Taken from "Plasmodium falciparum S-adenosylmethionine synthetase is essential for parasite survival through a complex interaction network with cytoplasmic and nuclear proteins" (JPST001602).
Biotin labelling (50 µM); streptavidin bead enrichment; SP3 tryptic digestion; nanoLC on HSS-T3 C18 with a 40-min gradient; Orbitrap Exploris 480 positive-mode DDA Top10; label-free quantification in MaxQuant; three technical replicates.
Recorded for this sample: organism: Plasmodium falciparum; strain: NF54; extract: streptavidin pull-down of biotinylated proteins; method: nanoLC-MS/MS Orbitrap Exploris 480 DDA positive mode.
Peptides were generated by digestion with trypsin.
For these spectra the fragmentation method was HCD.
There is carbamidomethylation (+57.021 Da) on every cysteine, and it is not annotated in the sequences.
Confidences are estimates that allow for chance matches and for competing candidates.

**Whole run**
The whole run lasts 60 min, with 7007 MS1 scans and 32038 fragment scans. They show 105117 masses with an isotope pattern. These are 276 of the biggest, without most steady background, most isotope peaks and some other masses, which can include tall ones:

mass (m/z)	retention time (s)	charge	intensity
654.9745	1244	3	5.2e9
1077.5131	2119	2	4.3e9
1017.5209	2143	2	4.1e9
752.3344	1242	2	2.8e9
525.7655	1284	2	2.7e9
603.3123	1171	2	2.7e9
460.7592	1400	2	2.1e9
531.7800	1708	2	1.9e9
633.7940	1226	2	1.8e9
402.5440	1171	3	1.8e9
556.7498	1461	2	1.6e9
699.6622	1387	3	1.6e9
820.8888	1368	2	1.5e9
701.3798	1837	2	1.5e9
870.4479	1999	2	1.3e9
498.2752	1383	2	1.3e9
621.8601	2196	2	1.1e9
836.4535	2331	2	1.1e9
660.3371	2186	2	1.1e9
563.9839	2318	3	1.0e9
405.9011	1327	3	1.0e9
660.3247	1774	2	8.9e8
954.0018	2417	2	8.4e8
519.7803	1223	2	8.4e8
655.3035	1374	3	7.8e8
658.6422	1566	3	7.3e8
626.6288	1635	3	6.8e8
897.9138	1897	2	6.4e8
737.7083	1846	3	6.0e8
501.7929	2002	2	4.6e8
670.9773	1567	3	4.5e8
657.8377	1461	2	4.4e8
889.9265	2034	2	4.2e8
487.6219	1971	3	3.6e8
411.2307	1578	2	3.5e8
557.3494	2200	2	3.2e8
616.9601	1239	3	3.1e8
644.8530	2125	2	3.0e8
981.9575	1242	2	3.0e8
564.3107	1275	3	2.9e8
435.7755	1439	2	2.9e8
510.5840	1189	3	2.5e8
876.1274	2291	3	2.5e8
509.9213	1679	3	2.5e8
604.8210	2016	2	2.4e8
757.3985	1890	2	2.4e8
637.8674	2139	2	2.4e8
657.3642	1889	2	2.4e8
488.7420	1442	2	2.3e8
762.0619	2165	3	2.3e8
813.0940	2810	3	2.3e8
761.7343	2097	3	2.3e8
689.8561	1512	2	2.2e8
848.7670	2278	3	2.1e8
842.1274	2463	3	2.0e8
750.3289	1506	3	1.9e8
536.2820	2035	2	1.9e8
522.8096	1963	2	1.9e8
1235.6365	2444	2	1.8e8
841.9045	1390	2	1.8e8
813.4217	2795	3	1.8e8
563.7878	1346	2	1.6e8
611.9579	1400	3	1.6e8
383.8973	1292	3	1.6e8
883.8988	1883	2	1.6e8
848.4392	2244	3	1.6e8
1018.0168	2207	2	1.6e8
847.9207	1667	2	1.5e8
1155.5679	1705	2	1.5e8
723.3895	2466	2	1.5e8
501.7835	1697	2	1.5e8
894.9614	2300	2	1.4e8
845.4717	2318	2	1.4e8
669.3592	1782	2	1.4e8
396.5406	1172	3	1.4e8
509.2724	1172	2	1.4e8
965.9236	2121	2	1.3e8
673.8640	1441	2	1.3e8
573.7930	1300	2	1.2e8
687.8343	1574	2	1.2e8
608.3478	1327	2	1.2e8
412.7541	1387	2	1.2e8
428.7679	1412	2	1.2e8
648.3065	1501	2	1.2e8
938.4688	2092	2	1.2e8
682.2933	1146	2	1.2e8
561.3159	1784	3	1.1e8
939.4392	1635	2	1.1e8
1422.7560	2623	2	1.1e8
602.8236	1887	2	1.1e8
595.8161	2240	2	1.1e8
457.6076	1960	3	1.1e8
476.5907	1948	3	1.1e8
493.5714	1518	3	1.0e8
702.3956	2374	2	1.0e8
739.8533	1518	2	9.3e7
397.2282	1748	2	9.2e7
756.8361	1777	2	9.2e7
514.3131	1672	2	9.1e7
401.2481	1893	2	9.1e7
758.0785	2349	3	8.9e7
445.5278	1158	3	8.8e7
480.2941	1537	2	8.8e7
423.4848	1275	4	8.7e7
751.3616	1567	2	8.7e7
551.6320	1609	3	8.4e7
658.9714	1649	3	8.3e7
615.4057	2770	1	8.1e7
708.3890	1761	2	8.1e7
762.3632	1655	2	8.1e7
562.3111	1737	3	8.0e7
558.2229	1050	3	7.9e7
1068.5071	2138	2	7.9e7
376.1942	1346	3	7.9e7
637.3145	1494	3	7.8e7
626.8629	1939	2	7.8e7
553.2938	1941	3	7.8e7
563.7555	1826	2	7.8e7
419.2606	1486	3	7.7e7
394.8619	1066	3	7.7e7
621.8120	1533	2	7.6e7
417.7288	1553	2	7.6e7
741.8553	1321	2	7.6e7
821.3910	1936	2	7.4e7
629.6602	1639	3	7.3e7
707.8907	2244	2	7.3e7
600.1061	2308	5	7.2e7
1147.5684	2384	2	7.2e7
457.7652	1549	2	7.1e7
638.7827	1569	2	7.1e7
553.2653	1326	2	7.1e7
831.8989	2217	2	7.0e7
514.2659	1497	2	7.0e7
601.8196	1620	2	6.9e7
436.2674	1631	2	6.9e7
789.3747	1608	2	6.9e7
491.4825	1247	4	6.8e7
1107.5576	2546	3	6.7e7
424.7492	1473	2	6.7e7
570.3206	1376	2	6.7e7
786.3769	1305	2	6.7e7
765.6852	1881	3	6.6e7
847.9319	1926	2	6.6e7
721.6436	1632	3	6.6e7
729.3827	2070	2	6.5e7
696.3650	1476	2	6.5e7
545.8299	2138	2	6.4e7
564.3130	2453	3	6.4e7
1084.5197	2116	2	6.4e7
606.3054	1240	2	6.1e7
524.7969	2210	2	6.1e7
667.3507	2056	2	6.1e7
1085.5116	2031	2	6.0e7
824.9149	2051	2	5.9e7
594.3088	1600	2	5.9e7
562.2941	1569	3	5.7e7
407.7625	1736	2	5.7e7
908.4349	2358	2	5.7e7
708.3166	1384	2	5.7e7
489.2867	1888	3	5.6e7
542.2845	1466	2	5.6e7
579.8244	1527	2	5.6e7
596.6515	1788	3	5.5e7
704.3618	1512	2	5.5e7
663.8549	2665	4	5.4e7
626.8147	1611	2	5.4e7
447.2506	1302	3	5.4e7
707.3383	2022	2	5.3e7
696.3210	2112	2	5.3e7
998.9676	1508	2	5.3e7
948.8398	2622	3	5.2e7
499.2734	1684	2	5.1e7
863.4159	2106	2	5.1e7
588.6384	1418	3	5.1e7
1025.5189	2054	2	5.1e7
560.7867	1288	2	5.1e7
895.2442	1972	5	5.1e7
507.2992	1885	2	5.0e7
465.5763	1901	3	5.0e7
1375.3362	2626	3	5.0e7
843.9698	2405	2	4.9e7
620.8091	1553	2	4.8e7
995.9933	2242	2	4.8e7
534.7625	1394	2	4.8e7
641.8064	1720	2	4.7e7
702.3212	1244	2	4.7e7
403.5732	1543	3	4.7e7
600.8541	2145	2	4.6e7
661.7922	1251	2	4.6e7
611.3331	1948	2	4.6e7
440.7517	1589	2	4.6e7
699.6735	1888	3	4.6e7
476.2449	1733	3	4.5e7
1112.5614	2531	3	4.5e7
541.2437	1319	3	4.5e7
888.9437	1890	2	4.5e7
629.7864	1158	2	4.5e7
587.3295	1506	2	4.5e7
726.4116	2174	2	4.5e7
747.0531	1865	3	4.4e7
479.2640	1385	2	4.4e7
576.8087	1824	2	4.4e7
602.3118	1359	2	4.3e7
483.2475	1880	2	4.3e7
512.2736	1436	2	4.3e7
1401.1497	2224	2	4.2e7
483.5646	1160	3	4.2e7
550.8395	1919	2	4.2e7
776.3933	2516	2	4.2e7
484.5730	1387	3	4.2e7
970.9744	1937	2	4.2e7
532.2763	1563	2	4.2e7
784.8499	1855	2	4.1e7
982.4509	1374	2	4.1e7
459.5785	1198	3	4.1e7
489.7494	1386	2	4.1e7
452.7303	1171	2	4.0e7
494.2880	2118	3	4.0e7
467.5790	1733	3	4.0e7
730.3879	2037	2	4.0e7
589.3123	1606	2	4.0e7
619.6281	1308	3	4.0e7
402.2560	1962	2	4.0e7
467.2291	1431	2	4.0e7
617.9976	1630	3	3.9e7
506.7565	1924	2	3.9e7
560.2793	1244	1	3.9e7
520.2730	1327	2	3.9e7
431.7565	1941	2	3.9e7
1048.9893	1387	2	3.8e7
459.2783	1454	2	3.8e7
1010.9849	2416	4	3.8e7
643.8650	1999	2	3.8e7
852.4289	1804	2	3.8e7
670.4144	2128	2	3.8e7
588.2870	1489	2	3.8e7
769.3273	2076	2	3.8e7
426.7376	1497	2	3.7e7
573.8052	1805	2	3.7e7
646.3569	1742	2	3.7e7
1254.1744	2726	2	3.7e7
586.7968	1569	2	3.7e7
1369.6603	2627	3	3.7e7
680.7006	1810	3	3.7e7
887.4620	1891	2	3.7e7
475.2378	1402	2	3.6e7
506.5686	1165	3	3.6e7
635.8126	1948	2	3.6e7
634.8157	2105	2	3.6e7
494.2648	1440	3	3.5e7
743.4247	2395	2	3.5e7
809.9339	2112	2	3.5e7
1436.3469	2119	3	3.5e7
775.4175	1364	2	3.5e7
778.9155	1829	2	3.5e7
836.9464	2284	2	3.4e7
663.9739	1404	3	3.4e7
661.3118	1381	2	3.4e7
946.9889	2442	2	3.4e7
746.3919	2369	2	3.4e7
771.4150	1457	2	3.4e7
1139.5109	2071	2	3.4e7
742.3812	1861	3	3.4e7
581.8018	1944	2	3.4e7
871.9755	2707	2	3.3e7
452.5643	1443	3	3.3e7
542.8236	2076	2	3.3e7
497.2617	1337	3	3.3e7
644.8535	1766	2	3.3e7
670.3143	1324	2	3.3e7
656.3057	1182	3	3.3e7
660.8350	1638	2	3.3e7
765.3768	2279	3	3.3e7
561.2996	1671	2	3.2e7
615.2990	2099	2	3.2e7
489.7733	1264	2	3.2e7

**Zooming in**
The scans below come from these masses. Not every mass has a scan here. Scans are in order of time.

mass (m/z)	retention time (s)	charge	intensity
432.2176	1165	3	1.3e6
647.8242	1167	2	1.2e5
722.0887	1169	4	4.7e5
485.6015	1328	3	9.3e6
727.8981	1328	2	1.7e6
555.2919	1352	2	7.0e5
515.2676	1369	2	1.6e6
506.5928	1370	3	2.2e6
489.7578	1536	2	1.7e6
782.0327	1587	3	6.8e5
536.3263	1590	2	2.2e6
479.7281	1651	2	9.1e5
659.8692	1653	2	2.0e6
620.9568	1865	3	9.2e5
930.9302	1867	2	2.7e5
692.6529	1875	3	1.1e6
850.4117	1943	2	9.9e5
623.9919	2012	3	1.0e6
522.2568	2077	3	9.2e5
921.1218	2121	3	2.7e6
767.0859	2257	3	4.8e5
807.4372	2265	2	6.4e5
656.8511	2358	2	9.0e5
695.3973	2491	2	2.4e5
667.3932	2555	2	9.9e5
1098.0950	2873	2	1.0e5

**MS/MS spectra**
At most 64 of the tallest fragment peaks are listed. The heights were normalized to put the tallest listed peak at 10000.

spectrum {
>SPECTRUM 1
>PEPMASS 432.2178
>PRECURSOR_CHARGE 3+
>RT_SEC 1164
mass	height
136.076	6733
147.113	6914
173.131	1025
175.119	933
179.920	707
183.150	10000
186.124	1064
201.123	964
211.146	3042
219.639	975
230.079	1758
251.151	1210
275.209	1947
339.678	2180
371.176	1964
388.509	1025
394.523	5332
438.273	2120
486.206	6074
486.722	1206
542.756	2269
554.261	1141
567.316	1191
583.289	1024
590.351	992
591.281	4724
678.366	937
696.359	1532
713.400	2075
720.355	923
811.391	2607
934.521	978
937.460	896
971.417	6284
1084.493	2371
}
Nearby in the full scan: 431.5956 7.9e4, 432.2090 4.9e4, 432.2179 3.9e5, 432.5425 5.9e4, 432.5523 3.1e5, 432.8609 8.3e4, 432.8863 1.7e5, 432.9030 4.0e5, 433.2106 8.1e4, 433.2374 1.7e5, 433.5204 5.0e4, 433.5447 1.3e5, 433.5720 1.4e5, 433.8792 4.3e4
Shortlist: {"LPLCDEEYKK": "99%"}
Fragment annotation:
m/z 136.08: Imm-Y
m/z 147.11: y1
m/z 183.15: a2
m/z 211.15: b2
m/z 219.64: y3^2+
m/z 275.21: y2
m/z 339.68: y5-H2O^2+
m/z 371.18: PLC internal
m/z 394.52: y9^3+
m/z 438.27: y3
m/z 486.21: y7^2+
m/z 542.76: y8^2+
m/z 567.32: y4
m/z 591.28: y9^2+
m/z 696.36: y5
m/z 811.39: y6
m/z 971.42: y7
m/z 1084.49: y8

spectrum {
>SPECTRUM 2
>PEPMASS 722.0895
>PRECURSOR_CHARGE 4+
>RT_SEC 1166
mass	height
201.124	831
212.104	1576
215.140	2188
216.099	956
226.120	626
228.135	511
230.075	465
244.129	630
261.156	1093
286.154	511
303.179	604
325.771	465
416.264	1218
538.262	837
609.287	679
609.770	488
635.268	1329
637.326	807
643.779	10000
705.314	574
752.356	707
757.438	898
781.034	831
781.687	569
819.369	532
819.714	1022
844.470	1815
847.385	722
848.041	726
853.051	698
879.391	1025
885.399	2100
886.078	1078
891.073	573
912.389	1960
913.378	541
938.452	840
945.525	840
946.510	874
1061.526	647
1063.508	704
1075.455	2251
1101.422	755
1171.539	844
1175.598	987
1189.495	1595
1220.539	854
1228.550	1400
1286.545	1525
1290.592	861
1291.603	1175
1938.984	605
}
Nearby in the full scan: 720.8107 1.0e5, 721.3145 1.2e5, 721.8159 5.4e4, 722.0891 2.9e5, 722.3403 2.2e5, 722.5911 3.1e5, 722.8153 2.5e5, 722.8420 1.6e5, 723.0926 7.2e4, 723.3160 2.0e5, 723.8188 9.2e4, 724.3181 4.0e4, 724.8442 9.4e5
Shortlist: {"TINTNGASNHN[Deamidated]INDKDDDTSNNLIQR": "25%", "TINTNGASNHNIN[Deamidated]DKDDDTSNNLIQR": "25%", "TINTN[Deamidated]GASNHNINDKDDDTSNNLIQR": "20%", "TINTNGASN[Deamidated]HNINDKDDDTSNNLIQR": "10%"}
The site of the modification is ambiguous.
Fragment annotation (top candidate):
m/z 215.14: b2
m/z 216.10: GAS internal
m/z 286.15: y2-NH3
m/z 303.18: y2
m/z 416.26: y3
m/z 757.44: y6
m/z 819.37: y22^3+
m/z 844.47: y7
m/z 847.39: b16-NH3^2+
m/z 853.05: y23^3+
m/z 891.07: y24^3+
m/z 938.45: y16^2+
m/z 945.53: y8
m/z 1171.54: y21^2+
m/z 1228.55: y22^2+
m/z 1290.59: y11
m/z 1291.60: y11 M+1

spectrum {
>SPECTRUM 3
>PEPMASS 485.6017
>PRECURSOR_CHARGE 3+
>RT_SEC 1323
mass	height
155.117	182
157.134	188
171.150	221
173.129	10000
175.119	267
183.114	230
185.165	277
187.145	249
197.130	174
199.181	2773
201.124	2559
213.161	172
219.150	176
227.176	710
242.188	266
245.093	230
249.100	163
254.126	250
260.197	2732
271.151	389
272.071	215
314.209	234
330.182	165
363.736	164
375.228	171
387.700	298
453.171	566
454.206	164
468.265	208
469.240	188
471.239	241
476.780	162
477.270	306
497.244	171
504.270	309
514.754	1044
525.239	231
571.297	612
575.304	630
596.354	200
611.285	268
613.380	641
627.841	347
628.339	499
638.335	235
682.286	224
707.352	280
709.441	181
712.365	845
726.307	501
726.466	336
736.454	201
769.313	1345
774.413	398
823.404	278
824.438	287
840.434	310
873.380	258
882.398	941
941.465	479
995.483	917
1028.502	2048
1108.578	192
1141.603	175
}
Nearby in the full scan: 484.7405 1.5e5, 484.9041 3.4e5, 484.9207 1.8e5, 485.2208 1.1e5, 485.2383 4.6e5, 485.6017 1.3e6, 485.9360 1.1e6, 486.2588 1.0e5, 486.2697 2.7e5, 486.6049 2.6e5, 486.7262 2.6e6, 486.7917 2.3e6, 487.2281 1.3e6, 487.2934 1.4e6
Shortlist: {"TVLISTQHAEDIK": "99%"}
Fragment annotation:
m/z 173.13: a2
m/z 183.11: b2-H2O
m/z 185.17: VL-CO internal
m/z 199.18: LI-CO internal
m/z 201.12: b2
m/z 213.16: VL internal
m/z 227.18: LI internal
m/z 242.19: y2-H2O
m/z 260.20: y2
m/z 314.21: b3
m/z 375.23: y3
m/z 453.17: HAED internal
m/z 454.21: STQH internal
m/z 471.24: y8^2+
m/z 504.27: y4
m/z 514.75: y9^2+
m/z 571.30: y10^2+
m/z 575.30: y5
m/z 627.84: y11^2+
m/z 628.34: y11^2+ M+1
m/z 712.37: y6
m/z 823.40: y7-NH3
m/z 840.43: y7
m/z 941.47: y8
m/z 1028.50: y9
m/z 1141.60: y10

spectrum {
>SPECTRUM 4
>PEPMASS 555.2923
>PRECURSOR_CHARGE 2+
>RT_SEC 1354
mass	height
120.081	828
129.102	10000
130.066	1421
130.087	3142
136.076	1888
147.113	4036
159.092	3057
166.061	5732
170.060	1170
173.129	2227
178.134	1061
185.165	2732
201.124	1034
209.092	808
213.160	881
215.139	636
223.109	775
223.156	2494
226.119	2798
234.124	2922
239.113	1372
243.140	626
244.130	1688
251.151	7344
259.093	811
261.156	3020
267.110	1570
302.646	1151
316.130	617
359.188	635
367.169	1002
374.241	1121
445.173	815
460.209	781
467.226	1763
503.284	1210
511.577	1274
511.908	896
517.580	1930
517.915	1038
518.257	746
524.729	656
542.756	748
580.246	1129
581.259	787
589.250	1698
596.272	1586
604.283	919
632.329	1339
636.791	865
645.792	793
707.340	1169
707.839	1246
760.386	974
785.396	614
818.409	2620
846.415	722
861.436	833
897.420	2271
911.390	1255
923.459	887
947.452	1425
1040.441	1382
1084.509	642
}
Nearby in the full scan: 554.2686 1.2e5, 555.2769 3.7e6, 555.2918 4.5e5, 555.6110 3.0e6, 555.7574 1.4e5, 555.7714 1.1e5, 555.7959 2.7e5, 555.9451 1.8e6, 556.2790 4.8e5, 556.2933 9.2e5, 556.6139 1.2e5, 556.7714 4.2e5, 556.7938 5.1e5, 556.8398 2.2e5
Shortlist: {"LVSYIEEEK": "90%"}
Fragment annotation:
m/z 129.10: y1-H2O
m/z 130.09: y1-NH3
m/z 136.08: Imm-Y
m/z 147.11: y1
m/z 185.17: a2
m/z 213.16: b2
m/z 897.42: y7
Probable co-eluting peptide: IHTVEHEWEELNK, 3+, precursor 555.28. Ions: b2 251.15, y2 261.16, y3 374.24, y4 503.28, y5 632.33, y6 818.41, b7 846.42, y7 947.45, y8 1084.51

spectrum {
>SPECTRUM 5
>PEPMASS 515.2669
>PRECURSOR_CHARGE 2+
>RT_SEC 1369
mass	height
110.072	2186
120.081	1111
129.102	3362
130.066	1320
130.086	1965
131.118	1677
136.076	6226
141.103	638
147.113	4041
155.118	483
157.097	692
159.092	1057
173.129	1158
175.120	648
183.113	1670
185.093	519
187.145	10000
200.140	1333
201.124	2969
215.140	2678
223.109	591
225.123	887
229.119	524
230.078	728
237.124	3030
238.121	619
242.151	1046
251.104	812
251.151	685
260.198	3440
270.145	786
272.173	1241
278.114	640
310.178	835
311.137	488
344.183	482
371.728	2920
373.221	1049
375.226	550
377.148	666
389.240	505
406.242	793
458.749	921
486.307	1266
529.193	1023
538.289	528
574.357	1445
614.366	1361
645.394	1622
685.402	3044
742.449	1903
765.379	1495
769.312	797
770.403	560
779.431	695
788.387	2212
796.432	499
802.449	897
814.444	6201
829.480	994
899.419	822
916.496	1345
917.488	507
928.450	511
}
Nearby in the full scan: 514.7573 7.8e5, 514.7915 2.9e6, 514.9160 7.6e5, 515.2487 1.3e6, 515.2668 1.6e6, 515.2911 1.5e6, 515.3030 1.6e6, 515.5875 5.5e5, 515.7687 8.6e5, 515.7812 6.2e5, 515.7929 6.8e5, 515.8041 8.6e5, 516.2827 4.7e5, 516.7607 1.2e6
Shortlist: {"LQSYYDIK": "99%"}
Fragment annotation:
m/z 129.10: y1-H2O
m/z 130.09: y1-NH3
m/z 136.08: Imm-Y
m/z 147.11: y1
m/z 225.12: b2-NH3
m/z 242.15: b2
m/z 260.20: y2
m/z 375.23: y3
m/z 529.19: SYYD internal
m/z 538.29: y4
m/z 788.39: y6
m/z 899.42: y7-NH3

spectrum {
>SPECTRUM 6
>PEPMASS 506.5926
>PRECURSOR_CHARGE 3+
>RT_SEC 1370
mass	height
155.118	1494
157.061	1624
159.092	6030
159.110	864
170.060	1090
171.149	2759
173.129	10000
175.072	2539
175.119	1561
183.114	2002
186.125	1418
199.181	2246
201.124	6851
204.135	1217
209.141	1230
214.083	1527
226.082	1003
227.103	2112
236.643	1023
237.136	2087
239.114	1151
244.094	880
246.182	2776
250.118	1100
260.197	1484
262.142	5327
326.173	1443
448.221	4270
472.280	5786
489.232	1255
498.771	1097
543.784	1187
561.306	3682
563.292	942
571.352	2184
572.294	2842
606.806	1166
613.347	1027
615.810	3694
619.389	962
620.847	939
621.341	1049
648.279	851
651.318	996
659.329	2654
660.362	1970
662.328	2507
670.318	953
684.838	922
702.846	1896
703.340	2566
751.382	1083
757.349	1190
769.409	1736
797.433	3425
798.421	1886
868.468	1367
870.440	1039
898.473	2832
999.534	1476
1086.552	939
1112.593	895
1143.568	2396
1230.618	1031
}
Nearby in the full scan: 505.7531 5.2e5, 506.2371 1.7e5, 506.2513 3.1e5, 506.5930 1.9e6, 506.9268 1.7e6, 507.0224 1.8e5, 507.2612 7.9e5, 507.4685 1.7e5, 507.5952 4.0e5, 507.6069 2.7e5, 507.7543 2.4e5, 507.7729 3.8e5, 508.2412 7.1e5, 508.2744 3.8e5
Shortlist: {"LSSSGSTTHVLWDK": "99%"}
Fragment annotation:
m/z 157.06: SS-H2O internal
m/z 159.09: Imm-W
m/z 173.13: a2
m/z 175.07: SS internal
m/z 183.11: b2-H2O
m/z 201.12: b2
m/z 209.14: HV-CO internal
m/z 237.14: HV internal
m/z 239.11: TH internal
m/z 262.14: y2
m/z 448.22: y3
m/z 543.78: y9^2+
m/z 561.31: y4
m/z 563.29: y10-H2O^2+
m/z 572.29: y10^2+
m/z 606.81: y11-H2O^2+
m/z 615.81: y11^2+
m/z 659.33: y12^2+
m/z 660.36: y5
m/z 702.85: y13^2+
m/z 797.43: y6
m/z 898.47: y7
m/z 999.53: y8
m/z 1086.55: y9
m/z 1143.57: y10
m/z 1230.62: y11

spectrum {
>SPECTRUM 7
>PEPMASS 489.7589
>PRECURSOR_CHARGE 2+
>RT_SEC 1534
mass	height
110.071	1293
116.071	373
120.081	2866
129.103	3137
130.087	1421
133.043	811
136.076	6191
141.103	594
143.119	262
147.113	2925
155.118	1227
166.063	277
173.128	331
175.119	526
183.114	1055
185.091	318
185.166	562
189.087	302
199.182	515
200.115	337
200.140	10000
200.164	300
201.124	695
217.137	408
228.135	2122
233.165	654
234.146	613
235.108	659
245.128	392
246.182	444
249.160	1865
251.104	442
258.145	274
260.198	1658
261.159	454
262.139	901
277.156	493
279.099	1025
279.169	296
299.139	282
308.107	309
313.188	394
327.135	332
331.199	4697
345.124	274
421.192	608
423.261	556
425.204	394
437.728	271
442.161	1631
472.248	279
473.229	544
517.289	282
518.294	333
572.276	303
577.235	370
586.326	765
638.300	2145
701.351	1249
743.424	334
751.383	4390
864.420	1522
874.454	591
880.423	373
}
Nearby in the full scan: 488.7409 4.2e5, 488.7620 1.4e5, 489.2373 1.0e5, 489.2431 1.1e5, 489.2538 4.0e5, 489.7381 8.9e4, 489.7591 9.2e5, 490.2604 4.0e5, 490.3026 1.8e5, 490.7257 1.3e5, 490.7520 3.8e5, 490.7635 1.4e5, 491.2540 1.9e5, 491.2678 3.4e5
Shortlist: {"NIIFCPSK": "98%"}
Fragment annotation:
m/z 120.08: Imm-F
m/z 129.10: y1-H2O
m/z 130.09: y1-NH3
m/z 133.04: Imm-C(cam)
m/z 147.11: y1
m/z 185.09: PS internal
m/z 200.14: a2
m/z 228.14: b2
m/z 233.17: IF-CO internal
m/z 234.15: y2
m/z 261.16: IF internal
m/z 308.11: FC internal
m/z 313.19: y3-H2O
m/z 331.20: y3
m/z 345.12: CPS internal
m/z 421.19: IFC internal
m/z 638.30: y5
m/z 751.38: y6
Probable co-eluting peptide: IYDYYLK, 2+, precursor 489.25. Ions: y2 260.20, b2 277.16, y3 423.26, y4 586.33, y5 701.35, y6 864.42

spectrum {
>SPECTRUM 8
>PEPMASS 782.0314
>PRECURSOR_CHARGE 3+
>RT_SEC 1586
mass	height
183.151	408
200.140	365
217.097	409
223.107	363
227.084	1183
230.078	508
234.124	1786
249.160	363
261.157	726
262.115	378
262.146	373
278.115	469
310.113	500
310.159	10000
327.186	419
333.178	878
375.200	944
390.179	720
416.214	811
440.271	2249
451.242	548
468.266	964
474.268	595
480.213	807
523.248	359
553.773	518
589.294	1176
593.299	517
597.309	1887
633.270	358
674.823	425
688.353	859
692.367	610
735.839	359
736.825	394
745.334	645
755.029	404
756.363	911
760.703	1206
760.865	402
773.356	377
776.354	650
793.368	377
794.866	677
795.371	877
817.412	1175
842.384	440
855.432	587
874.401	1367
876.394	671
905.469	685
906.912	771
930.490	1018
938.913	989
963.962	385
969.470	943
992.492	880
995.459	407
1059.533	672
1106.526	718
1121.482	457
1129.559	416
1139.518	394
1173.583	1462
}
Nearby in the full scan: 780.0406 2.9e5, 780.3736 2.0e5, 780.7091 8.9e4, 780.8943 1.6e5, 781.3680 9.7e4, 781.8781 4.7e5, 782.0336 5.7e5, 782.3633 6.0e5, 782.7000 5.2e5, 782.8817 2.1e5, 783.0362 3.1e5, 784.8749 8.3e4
Shortlist: no peptide assigned

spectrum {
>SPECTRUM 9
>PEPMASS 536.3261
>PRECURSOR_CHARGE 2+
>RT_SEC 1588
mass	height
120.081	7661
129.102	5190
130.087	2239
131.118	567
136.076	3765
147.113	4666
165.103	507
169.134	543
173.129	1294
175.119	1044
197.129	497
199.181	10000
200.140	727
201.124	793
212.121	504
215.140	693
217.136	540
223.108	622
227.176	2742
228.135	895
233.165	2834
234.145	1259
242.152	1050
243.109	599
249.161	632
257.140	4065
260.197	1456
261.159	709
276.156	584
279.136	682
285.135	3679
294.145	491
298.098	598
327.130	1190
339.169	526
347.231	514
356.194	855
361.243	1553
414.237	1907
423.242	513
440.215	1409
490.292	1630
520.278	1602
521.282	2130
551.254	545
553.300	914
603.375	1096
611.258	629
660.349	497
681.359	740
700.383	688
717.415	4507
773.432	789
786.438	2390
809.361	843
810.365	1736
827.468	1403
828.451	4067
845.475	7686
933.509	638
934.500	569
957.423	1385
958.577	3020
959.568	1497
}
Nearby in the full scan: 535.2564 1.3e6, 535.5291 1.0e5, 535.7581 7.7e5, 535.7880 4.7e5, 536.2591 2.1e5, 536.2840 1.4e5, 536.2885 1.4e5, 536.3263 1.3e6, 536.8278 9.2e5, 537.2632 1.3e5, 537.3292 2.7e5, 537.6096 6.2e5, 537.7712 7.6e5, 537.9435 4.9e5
Shortlist: {"ILQNLETIK": "99%"}
Fragment annotation:
m/z 129.10: y1-H2O
m/z 130.09: y1-NH3
m/z 147.11: y1
m/z 197.13: TI-H2O internal
m/z 199.18: a2
m/z 200.14: NL-CO internal
m/z 215.14: TI internal
m/z 227.18: b2
m/z 228.14: NL internal
m/z 242.15: LQ internal
m/z 243.11: QN internal
m/z 260.20: y2
m/z 356.19: LQN internal
m/z 361.24: y3
m/z 414.24: y7-H2O^2+
m/z 423.24: y7^2+
m/z 490.29: y4
m/z 603.38: y5
m/z 700.38: y6-NH3
m/z 717.42: y6
m/z 827.47: y7-H2O
m/z 828.45: y7-NH3
m/z 845.48: y7

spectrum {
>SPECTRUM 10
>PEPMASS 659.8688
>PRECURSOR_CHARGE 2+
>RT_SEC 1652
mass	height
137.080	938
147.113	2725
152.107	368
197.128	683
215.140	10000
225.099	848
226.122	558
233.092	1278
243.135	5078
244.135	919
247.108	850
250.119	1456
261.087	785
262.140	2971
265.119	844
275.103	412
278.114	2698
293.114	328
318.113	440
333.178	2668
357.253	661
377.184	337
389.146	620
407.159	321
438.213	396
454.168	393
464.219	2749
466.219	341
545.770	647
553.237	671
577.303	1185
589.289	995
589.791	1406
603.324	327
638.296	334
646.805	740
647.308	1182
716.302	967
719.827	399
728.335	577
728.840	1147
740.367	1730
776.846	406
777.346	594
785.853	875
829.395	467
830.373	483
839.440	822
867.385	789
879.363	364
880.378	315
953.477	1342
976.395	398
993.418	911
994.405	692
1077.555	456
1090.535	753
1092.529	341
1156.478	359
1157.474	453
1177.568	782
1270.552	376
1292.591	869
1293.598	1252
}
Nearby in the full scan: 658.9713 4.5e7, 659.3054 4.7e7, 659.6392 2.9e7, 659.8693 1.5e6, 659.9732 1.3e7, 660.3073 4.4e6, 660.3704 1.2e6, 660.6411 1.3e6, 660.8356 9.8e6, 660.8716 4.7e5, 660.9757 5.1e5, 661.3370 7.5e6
Shortlist: {"ITLPVDFVTADK": "50%"}
Fragment annotation:
m/z 147.11: y1
m/z 197.13: b2-H2O
m/z 215.14: b2
m/z 262.14: y2
m/z 333.18: y3
m/z 603.32: y11^2+
Probable co-eluting peptide: LEYNYNSHNVYIMADK, 3+, precursor 658.64. Ions: b2 243.14, y4 464.22, y5 577.30, y6 740.37, y7 839.44, y8 953.48, y9 1090.54, y10 1177.57

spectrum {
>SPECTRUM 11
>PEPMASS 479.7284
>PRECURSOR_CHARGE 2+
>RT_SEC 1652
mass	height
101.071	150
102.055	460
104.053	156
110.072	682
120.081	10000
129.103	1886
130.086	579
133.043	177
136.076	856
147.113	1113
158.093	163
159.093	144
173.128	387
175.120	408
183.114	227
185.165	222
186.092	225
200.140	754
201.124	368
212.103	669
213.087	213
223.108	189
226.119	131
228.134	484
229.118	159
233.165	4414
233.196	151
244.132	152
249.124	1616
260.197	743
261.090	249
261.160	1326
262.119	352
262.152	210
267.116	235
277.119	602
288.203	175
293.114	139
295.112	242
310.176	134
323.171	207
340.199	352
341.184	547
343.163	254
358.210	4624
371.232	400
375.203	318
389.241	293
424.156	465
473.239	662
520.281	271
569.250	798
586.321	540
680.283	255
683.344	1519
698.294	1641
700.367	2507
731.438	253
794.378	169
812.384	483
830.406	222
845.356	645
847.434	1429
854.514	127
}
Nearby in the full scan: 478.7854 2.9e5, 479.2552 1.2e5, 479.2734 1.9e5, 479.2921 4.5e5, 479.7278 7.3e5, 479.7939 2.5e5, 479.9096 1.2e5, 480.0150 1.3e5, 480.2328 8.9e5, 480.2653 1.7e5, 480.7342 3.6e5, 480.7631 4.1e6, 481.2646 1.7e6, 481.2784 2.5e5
Shortlist: {"LFEFCSR": "98%"}
Fragment annotation:
m/z 102.06: Imm-E
m/z 120.08: Imm-F
m/z 133.04: Imm-C(cam)
m/z 158.09: y1-NH3
m/z 175.12: y1
m/z 233.17: a2
m/z 261.16: b2
m/z 262.15: y2
m/z 569.25: y4
m/z 680.28: y5-H2O
m/z 698.29: y5
m/z 845.36: y6

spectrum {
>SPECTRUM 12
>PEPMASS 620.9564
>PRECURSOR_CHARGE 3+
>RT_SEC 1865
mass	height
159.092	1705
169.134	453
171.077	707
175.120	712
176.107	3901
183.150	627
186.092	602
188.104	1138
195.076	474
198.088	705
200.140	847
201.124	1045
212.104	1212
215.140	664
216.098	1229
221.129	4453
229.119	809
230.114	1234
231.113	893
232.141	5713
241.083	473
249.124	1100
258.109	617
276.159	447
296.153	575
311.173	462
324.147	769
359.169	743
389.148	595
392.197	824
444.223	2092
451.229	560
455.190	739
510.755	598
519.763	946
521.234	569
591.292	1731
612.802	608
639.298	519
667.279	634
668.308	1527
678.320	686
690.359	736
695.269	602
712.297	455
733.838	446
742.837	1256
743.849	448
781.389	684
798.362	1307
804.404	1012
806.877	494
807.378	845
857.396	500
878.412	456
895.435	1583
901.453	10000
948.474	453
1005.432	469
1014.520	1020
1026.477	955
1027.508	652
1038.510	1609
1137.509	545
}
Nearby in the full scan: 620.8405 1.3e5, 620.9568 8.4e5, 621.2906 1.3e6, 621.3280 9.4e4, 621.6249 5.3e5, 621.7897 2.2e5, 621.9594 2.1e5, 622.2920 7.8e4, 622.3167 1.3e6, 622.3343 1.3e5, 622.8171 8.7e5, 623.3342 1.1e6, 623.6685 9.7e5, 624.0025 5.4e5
Shortlist: {"FTQEMWHPNVFPDGR": "99%"}
Fragment annotation:
m/z 159.09: Imm-W
m/z 175.12: y1
m/z 212.10: PN internal
m/z 221.13: a2
m/z 230.11: TQ internal
m/z 231.11: b2-H2O
m/z 232.14: y2
m/z 249.12: b2
m/z 258.11: QE internal
m/z 296.15: y5^2+
m/z 311.17: PNV internal
m/z 324.15: WH internal
m/z 359.17: b3-H2O
m/z 389.15: QEM internal
m/z 444.22: y4
m/z 451.23: y8^2+
m/z 455.19: MWH internal
m/z 510.76: y9-H2O^2+
m/z 519.76: y9^2+
m/z 591.29: y5
m/z 612.80: y10^2+
m/z 678.32: y11^2+
m/z 690.36: y6
m/z 733.84: y12-H2O^2+
m/z 742.84: y12^2+
m/z 798.36: y13-NH3^2+
m/z 804.40: y7
m/z 806.88: y13^2+
m/z 807.38: y13^2+ M+1
m/z 857.40: y14^2+
m/z 901.45: y8
m/z 1038.51: y9

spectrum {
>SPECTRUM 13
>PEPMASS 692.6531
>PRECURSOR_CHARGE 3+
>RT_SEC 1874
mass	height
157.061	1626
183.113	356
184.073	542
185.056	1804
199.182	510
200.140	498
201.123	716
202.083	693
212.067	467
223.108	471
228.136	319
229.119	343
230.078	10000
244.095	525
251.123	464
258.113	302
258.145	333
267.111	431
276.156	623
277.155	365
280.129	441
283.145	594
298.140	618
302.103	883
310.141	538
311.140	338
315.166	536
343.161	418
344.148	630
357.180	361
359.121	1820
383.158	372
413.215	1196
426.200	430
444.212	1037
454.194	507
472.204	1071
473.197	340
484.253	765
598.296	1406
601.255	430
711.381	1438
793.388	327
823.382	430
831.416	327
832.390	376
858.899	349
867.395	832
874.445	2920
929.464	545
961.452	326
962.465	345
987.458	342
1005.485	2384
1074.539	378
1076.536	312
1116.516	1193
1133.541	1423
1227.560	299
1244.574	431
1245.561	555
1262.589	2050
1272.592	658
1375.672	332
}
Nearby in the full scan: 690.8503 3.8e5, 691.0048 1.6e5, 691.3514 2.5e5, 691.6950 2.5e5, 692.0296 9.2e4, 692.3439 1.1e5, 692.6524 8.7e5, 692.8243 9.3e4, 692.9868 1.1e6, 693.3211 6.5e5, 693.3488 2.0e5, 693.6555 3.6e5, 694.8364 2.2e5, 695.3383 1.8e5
Shortlist: {"NN[Deamidated]IGADDIEQMYLNAHEK": "80%", "N[Deamidated]NIGADDIEQMYLNAHEK": "20%"}
The site of the modification is ambiguous.
Fragment annotation (top candidate):
m/z 200.14: LN-CO internal
m/z 201.12: N[Deamidated]I-CO internal
m/z 202.08: a2
m/z 212.07: b2-H2O
m/z 228.14: LN internal
m/z 229.12: N[Deamidated]I internal
m/z 230.08: b2
m/z 244.10: GAD internal
m/z 258.15: y2-H2O
m/z 267.11: HE internal
m/z 276.16: y2
m/z 277.16: YL internal
m/z 315.17: a3
m/z 343.16: b3
m/z 344.15: DDI internal
m/z 357.18: N[Deamidated]IGA internal
m/z 359.12: GADD internal
m/z 383.16: b4-NH3
m/z 413.22: y3
m/z 454.19: b5-NH3
m/z 484.25: y4
m/z 598.30: y5
m/z 711.38: y6
m/z 867.40: y15^2+
m/z 874.45: y7
m/z 1005.49: y8
m/z 1116.52: y9-NH3
m/z 1133.54: y9
m/z 1244.57: y10-H2O
m/z 1245.56: y10-NH3
m/z 1262.59: y10
m/z 1375.67: y11

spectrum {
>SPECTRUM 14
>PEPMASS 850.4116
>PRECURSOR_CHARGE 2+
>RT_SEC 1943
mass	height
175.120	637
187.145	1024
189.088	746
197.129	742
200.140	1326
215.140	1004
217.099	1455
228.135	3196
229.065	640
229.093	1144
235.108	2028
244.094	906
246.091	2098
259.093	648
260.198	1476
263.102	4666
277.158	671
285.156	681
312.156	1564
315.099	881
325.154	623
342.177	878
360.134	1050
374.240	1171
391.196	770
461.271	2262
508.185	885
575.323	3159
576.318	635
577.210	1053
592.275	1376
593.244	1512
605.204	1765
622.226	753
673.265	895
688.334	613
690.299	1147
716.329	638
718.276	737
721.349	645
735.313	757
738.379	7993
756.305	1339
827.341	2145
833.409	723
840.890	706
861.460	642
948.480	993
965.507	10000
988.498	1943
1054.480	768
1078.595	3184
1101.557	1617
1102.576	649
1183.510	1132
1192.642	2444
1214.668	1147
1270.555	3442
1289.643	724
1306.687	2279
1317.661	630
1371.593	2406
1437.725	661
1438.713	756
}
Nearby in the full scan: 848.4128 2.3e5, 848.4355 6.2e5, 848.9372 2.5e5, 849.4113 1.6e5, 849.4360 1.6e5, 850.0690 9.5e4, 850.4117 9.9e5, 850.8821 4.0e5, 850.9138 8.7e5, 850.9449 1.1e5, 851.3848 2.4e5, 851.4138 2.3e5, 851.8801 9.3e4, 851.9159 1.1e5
Shortlist: {"FDMNNLNIYNSNIK": "99%"}
Fragment annotation:
m/z 200.14: NL-CO internal
m/z 228.14: NL internal
m/z 229.09: NN internal
m/z 235.11: a2
m/z 246.09: MN internal
m/z 260.20: y2
m/z 263.10: b2
m/z 277.16: IY internal
m/z 342.18: NNL internal
m/z 360.13: MNN internal
m/z 374.24: y3
m/z 391.20: NIY internal
m/z 461.27: y4
m/z 508.19: b4
m/z 575.32: y5
m/z 605.20: b5-NH3
m/z 622.23: b5
m/z 718.28: b6-NH3
m/z 721.35: y6-NH3
m/z 735.31: b6
m/z 738.38: y6
m/z 948.48: y8-NH3
m/z 965.51: y8
m/z 1078.60: y9
m/z 1192.64: y10
m/z 1289.64: y11-NH3
m/z 1306.69: y11
m/z 1437.73: y12

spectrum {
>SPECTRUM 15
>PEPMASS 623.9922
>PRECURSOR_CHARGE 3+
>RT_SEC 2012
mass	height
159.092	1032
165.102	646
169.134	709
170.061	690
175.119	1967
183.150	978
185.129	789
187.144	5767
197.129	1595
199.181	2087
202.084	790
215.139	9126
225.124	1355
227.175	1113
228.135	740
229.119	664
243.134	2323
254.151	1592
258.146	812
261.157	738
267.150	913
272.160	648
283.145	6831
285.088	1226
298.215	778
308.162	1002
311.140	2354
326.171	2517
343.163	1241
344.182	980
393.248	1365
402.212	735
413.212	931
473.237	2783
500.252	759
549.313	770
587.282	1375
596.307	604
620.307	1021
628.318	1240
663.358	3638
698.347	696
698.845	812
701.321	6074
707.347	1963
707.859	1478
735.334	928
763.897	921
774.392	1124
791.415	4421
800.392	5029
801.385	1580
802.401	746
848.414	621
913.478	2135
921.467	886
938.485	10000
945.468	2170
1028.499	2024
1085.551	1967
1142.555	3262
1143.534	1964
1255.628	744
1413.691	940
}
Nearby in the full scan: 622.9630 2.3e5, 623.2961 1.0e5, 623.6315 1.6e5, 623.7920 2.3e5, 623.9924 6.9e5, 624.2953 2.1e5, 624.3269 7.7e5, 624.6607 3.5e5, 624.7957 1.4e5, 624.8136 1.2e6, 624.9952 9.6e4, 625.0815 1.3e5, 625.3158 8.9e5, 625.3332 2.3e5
Shortlist: {"ELTIGTLNDLVNSSHEK": "99%"}
Fragment annotation:
m/z 215.14: a2
m/z 225.12: b2-H2O
m/z 243.13: b2
m/z 254.15: TIG-H2O internal
m/z 258.15: y2-H2O
m/z 272.16: TIG internal
m/z 326.17: b3-H2O
m/z 343.16: LND internal
m/z 344.18: b3
m/z 413.21: y3
m/z 500.25: y4
m/z 587.28: y5
m/z 628.32: y11^2+
m/z 698.35: y13-H2O^2+
m/z 698.85: y13-NH3^2+
m/z 701.32: y6
m/z 707.35: y13^2+
m/z 763.90: y14^2+
m/z 800.39: y7
m/z 913.48: y8
m/z 1028.50: y9
m/z 1142.56: y10
m/z 1255.63: y11
m/z 1413.69: y13

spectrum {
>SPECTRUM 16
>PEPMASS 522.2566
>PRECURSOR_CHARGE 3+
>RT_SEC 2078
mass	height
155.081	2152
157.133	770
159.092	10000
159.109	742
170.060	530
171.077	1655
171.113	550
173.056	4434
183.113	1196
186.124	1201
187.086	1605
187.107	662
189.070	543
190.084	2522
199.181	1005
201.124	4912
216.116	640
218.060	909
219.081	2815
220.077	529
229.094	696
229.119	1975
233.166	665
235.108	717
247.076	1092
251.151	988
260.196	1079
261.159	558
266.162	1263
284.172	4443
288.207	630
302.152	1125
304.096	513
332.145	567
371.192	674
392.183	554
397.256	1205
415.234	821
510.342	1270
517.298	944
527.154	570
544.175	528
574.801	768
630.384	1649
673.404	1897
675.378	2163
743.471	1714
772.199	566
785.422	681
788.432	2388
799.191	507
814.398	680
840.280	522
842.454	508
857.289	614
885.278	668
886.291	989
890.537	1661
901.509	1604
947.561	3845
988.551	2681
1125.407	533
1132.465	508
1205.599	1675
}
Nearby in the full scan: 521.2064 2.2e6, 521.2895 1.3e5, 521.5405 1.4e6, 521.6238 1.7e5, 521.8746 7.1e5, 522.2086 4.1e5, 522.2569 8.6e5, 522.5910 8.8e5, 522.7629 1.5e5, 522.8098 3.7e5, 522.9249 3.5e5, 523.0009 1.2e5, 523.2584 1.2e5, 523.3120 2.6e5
Shortlist: {"IDMGCSLDYLLHK": "99%"}
Fragment annotation:
m/z 201.12: a2
m/z 229.12: b2
m/z 266.16: y2-H2O
m/z 284.17: y2
m/z 304.10: DMG internal
m/z 392.18: LDY internal
m/z 397.26: y3
m/z 510.34: y4
m/z 673.40: y5
m/z 788.43: y6
m/z 901.51: y7
m/z 988.55: y8
m/z 1205.60: y10

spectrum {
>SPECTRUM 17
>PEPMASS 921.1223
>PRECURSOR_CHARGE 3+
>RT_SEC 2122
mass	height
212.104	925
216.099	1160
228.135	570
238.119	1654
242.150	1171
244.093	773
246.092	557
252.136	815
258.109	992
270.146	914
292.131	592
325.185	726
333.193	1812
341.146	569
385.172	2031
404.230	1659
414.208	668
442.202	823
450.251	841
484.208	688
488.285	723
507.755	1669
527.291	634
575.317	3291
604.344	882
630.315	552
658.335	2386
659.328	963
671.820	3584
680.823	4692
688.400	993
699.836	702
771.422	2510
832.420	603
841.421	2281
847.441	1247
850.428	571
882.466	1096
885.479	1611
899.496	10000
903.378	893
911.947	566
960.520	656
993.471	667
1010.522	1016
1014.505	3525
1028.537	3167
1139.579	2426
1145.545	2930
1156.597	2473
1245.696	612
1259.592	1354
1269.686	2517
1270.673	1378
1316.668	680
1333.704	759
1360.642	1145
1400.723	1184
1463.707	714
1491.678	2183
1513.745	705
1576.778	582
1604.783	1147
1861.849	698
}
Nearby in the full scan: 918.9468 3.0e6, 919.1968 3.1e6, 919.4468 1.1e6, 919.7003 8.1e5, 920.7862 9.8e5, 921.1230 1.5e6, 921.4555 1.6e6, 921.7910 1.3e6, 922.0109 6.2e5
Shortlist: {"RQELMLNEMNTMLQEPNISNNLK picked at isotope +1": "99%"}
Fragment annotation:
m/z 212.10: PN internal
m/z 216.10: NT internal
m/z 228.14: LN internal
m/z 242.15: LQ internal
m/z 244.09: NE internal
m/z 246.09: MN internal
m/z 258.11: QE internal
m/z 341.15: EPN internal
m/z 414.21: b3
m/z 450.25: y8^2+
m/z 488.29: y4
m/z 507.76: b8^2+
m/z 527.29: b4
m/z 575.32: y5
m/z 658.34: b5
m/z 671.82: b11-H2O^2+
m/z 680.82: b11^2+
m/z 688.40: y6
m/z 771.42: b6
m/z 882.47: y8-NH3
m/z 899.50: y8
m/z 1010.52: y9-H2O
m/z 1014.51: b8
m/z 1028.54: y9
m/z 1139.58: y10-NH3
m/z 1145.55: b9
m/z 1156.60: y10
m/z 1259.59: b10
m/z 1269.69: y11
m/z 1360.64: b11
m/z 1400.72: y12
m/z 1491.68: b12
m/z 1861.85: b15

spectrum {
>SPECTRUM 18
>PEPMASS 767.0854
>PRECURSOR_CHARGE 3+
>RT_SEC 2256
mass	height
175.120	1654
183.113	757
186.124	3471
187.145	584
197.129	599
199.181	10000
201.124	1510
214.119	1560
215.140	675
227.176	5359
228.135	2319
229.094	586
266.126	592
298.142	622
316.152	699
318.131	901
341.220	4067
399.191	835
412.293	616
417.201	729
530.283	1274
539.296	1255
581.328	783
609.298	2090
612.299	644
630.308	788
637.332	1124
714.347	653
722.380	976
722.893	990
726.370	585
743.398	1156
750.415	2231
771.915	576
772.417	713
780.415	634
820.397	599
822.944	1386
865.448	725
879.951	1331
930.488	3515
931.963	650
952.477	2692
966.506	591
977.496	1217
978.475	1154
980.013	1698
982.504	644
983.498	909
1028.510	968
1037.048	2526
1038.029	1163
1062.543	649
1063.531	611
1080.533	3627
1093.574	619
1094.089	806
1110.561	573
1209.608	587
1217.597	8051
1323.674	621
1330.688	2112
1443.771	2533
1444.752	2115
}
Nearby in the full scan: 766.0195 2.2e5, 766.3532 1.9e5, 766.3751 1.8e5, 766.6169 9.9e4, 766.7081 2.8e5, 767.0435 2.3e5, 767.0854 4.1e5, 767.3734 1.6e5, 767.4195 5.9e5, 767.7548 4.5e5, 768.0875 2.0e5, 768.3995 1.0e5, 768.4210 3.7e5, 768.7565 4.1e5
Shortlist: {"ILNVTDTVLIHQSDIGEYLR": "99%"}
Fragment annotation:
m/z 175.12: y1
m/z 183.11: VT-H2O internal
m/z 186.12: NV-CO internal
m/z 199.18: a2
m/z 201.12: VT internal
m/z 214.12: NV internal
m/z 227.18: b2
m/z 228.14: LN internal
m/z 266.13: HQ internal
m/z 298.14: VTD-H2O internal
m/z 316.15: VTD internal
m/z 318.13: TDT internal
m/z 341.22: b3
m/z 417.20: VTDT internal
m/z 609.30: y10^2+
m/z 637.33: y5
m/z 722.38: y12^2+
m/z 750.42: y6
m/z 771.92: y13^2+
m/z 772.42: y13^2+ M+1
m/z 822.94: b15-H2O^2+
m/z 865.45: y7
m/z 879.95: y15^2+
m/z 930.49: y16^2+
m/z 952.48: y8
m/z 980.01: y17^2+
m/z 1028.51: y18-NH3^2+
m/z 1037.05: y18^2+
m/z 1062.54: y9-H2O
m/z 1080.53: y9
m/z 1093.57: y19^2+
m/z 1217.60: y10
m/z 1330.69: y11
m/z 1443.77: y12

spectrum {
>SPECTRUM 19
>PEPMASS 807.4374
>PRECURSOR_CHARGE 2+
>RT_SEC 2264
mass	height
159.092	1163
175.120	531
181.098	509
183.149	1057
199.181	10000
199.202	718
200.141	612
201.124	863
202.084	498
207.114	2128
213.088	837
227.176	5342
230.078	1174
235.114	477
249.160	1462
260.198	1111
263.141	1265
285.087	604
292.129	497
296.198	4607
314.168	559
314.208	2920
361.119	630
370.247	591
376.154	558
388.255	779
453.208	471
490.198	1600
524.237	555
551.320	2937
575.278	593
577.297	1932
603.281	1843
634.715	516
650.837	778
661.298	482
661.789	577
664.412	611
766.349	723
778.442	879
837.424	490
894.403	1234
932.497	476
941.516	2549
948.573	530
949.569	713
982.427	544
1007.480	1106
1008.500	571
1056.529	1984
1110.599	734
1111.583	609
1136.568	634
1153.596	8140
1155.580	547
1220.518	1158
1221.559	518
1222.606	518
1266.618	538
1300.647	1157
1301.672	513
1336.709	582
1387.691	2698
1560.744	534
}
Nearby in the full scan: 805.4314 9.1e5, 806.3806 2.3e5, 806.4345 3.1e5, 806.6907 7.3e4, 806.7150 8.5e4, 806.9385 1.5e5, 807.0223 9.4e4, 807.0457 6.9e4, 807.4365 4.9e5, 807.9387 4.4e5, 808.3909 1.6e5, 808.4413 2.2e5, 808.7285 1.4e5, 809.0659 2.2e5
Shortlist: {"LISFPDYNIYQIK": "99%"}
Fragment annotation:
m/z 199.18: a2
m/z 201.12: IS internal
m/z 213.09: PD internal
m/z 227.18: b2
m/z 260.20: y2
m/z 292.13: YQ internal
m/z 296.20: b3-H2O
m/z 314.21: b3
m/z 370.25: y3-H2O
m/z 388.26: y3
m/z 490.20: PDYN internal
m/z 551.32: y4
m/z 577.30: y9^2+
m/z 603.28: PDYNI internal
m/z 650.84: y10^2+
m/z 664.41: y5
m/z 778.44: y6
m/z 941.52: y7
m/z 1056.53: y8
m/z 1136.57: y9-NH3
m/z 1153.60: y9
m/z 1300.65: y10
m/z 1387.69: y11

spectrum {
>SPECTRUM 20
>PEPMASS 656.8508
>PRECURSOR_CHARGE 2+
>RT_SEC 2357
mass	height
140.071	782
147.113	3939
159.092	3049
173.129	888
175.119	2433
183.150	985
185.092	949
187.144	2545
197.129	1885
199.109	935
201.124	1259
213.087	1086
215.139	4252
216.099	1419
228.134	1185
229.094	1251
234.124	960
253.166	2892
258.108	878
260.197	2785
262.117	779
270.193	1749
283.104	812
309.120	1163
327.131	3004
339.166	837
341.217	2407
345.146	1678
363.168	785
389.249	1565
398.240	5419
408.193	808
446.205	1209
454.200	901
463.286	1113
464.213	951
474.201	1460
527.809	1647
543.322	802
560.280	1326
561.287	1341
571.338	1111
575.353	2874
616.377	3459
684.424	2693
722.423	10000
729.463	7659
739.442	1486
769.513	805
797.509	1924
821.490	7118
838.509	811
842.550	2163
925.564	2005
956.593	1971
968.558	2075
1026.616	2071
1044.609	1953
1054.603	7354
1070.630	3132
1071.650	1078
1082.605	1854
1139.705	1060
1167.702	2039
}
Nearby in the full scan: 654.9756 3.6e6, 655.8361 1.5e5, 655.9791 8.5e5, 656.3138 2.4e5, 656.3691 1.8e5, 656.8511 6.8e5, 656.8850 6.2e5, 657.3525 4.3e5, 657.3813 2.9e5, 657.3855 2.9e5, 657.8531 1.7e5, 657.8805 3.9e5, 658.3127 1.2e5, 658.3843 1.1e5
Shortlist: {"ETNFVFSSLLR": "99%"}
Fragment annotation:
m/z 175.12: y1
m/z 213.09: b2-H2O
m/z 270.19: y2-H2O
m/z 327.13: b3-H2O
m/z 363.17: TNF internal
m/z 474.20: b4-H2O
m/z 575.35: y5
m/z 722.42: y6
m/z 821.49: y7
m/z 968.56: y8
m/z 1082.61: y9
Probable co-eluting peptide: EINNILNIITR, 2+, precursor 656.89. Ions: y3 389.25, y5 616.38, y6 729.46, y7 842.55, y8 956.59, y9 1070.63

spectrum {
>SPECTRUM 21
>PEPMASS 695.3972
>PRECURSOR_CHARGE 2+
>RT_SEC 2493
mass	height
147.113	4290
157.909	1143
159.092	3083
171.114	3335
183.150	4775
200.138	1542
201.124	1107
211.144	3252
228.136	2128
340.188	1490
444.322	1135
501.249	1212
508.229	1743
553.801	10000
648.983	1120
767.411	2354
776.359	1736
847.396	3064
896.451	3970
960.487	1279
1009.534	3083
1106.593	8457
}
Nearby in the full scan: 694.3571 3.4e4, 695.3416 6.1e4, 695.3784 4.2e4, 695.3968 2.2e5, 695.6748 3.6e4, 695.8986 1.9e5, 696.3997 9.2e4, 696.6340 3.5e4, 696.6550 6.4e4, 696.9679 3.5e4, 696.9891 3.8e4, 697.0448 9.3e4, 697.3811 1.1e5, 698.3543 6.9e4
Shortlist: {"IGLPLECYLALK": "99%"}
Fragment annotation:
m/z 147.11: y1
m/z 171.11: b2
m/z 183.15: LP-CO internal
m/z 211.14: LP internal
m/z 340.19: PLE internal
m/z 444.32: y4
m/z 553.80: y9^2+
m/z 767.41: y6
m/z 896.45: y7
m/z 1009.53: y8
m/z 1106.59: y9

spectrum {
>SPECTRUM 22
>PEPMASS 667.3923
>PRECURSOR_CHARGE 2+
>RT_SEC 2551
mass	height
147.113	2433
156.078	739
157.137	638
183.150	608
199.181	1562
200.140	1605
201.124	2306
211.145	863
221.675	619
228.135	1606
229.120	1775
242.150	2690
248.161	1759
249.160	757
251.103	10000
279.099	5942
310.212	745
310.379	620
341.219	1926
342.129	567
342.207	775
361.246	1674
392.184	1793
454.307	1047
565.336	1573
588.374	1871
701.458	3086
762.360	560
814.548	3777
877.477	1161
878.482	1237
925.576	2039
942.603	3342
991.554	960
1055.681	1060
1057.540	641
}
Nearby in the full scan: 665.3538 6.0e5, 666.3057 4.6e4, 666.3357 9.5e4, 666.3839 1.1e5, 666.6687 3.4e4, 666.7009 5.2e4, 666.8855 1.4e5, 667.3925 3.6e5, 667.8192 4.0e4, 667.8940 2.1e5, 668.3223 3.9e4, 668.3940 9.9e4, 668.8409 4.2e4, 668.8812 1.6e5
Shortlist: {"DYIQLINIITK": "99%"}
Fragment annotation:
m/z 147.11: y1
m/z 200.14: IN-CO internal
m/z 228.14: IN internal
m/z 242.15: IQ internal
m/z 248.16: y2
m/z 251.10: a2
m/z 279.10: b2
m/z 341.22: LIN internal
m/z 361.25: y3
m/z 392.18: b3
m/z 454.31: LINI internal
m/z 588.37: y5
m/z 701.46: y6
m/z 814.55: y7
m/z 925.58: y8-NH3
m/z 942.60: y8
m/z 1055.68: y9

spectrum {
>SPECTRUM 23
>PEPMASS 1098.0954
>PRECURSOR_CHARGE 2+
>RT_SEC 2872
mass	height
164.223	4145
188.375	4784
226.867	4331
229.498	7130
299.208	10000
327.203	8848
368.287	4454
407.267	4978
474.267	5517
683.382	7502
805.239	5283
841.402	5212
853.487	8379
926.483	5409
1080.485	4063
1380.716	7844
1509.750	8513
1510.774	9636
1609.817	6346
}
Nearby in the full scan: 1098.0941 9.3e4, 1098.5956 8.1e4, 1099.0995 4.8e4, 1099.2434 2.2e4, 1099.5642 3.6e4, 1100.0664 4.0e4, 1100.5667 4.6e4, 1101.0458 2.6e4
Shortlist: {"IGGVLFVEGNENLGIFEFIK": "90%"}
Fragment annotation:
m/z 299.21: a4
m/z 327.20: b4
m/z 407.27: y3
m/z 683.38: y5
m/z 853.49: y7
m/z 926.48: y16-NH3^2+
m/z 1380.72: y12
m/z 1509.75: y13

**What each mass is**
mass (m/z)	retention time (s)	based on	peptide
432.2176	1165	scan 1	LPLCDEEYKK
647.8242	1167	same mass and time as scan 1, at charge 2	LPLCDEEYKK
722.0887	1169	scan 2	TINTNGASNHN[Deamidated]INDKDDDTSNNLIQR (only a guess)
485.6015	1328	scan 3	TVLISTQHAEDIK
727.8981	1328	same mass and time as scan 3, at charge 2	TVLISTQHAEDIK
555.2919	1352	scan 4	LVSYIEEEK
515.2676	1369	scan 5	LQSYYDIK
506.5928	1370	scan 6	LSSSGSTTHVLWDK
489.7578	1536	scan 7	NIIFCPSK
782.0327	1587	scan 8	unknown
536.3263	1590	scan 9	ILQNLETIK
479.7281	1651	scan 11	LFEFCSR
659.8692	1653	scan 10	ITLPVDFVTADK (only a guess)
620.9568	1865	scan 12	FTQEMWHPNVFPDGR
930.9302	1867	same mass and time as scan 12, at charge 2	FTQEMWHPNVFPDGR
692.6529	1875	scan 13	NN[Deamidated]IGADDIEQMYLNAHEK (site uncertain)
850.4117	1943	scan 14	FDMNNLNIYNSNIK
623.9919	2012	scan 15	ELTIGTLNDLVNSSHEK
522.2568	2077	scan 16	IDMGCSLDYLLHK
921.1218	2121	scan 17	RQELMLNEMNTMLQEPNISNNLK picked at isotope +1
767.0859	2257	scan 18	ILNVTDTVLIHQSDIGEYLR
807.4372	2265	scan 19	LISFPDYNIYQIK
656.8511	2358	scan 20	ETNFVFSSLLR
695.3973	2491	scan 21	IGLPLECYLALK
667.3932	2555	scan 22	DYIQLINIITK
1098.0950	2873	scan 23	IGGVLFVEGNENLGIFEFIK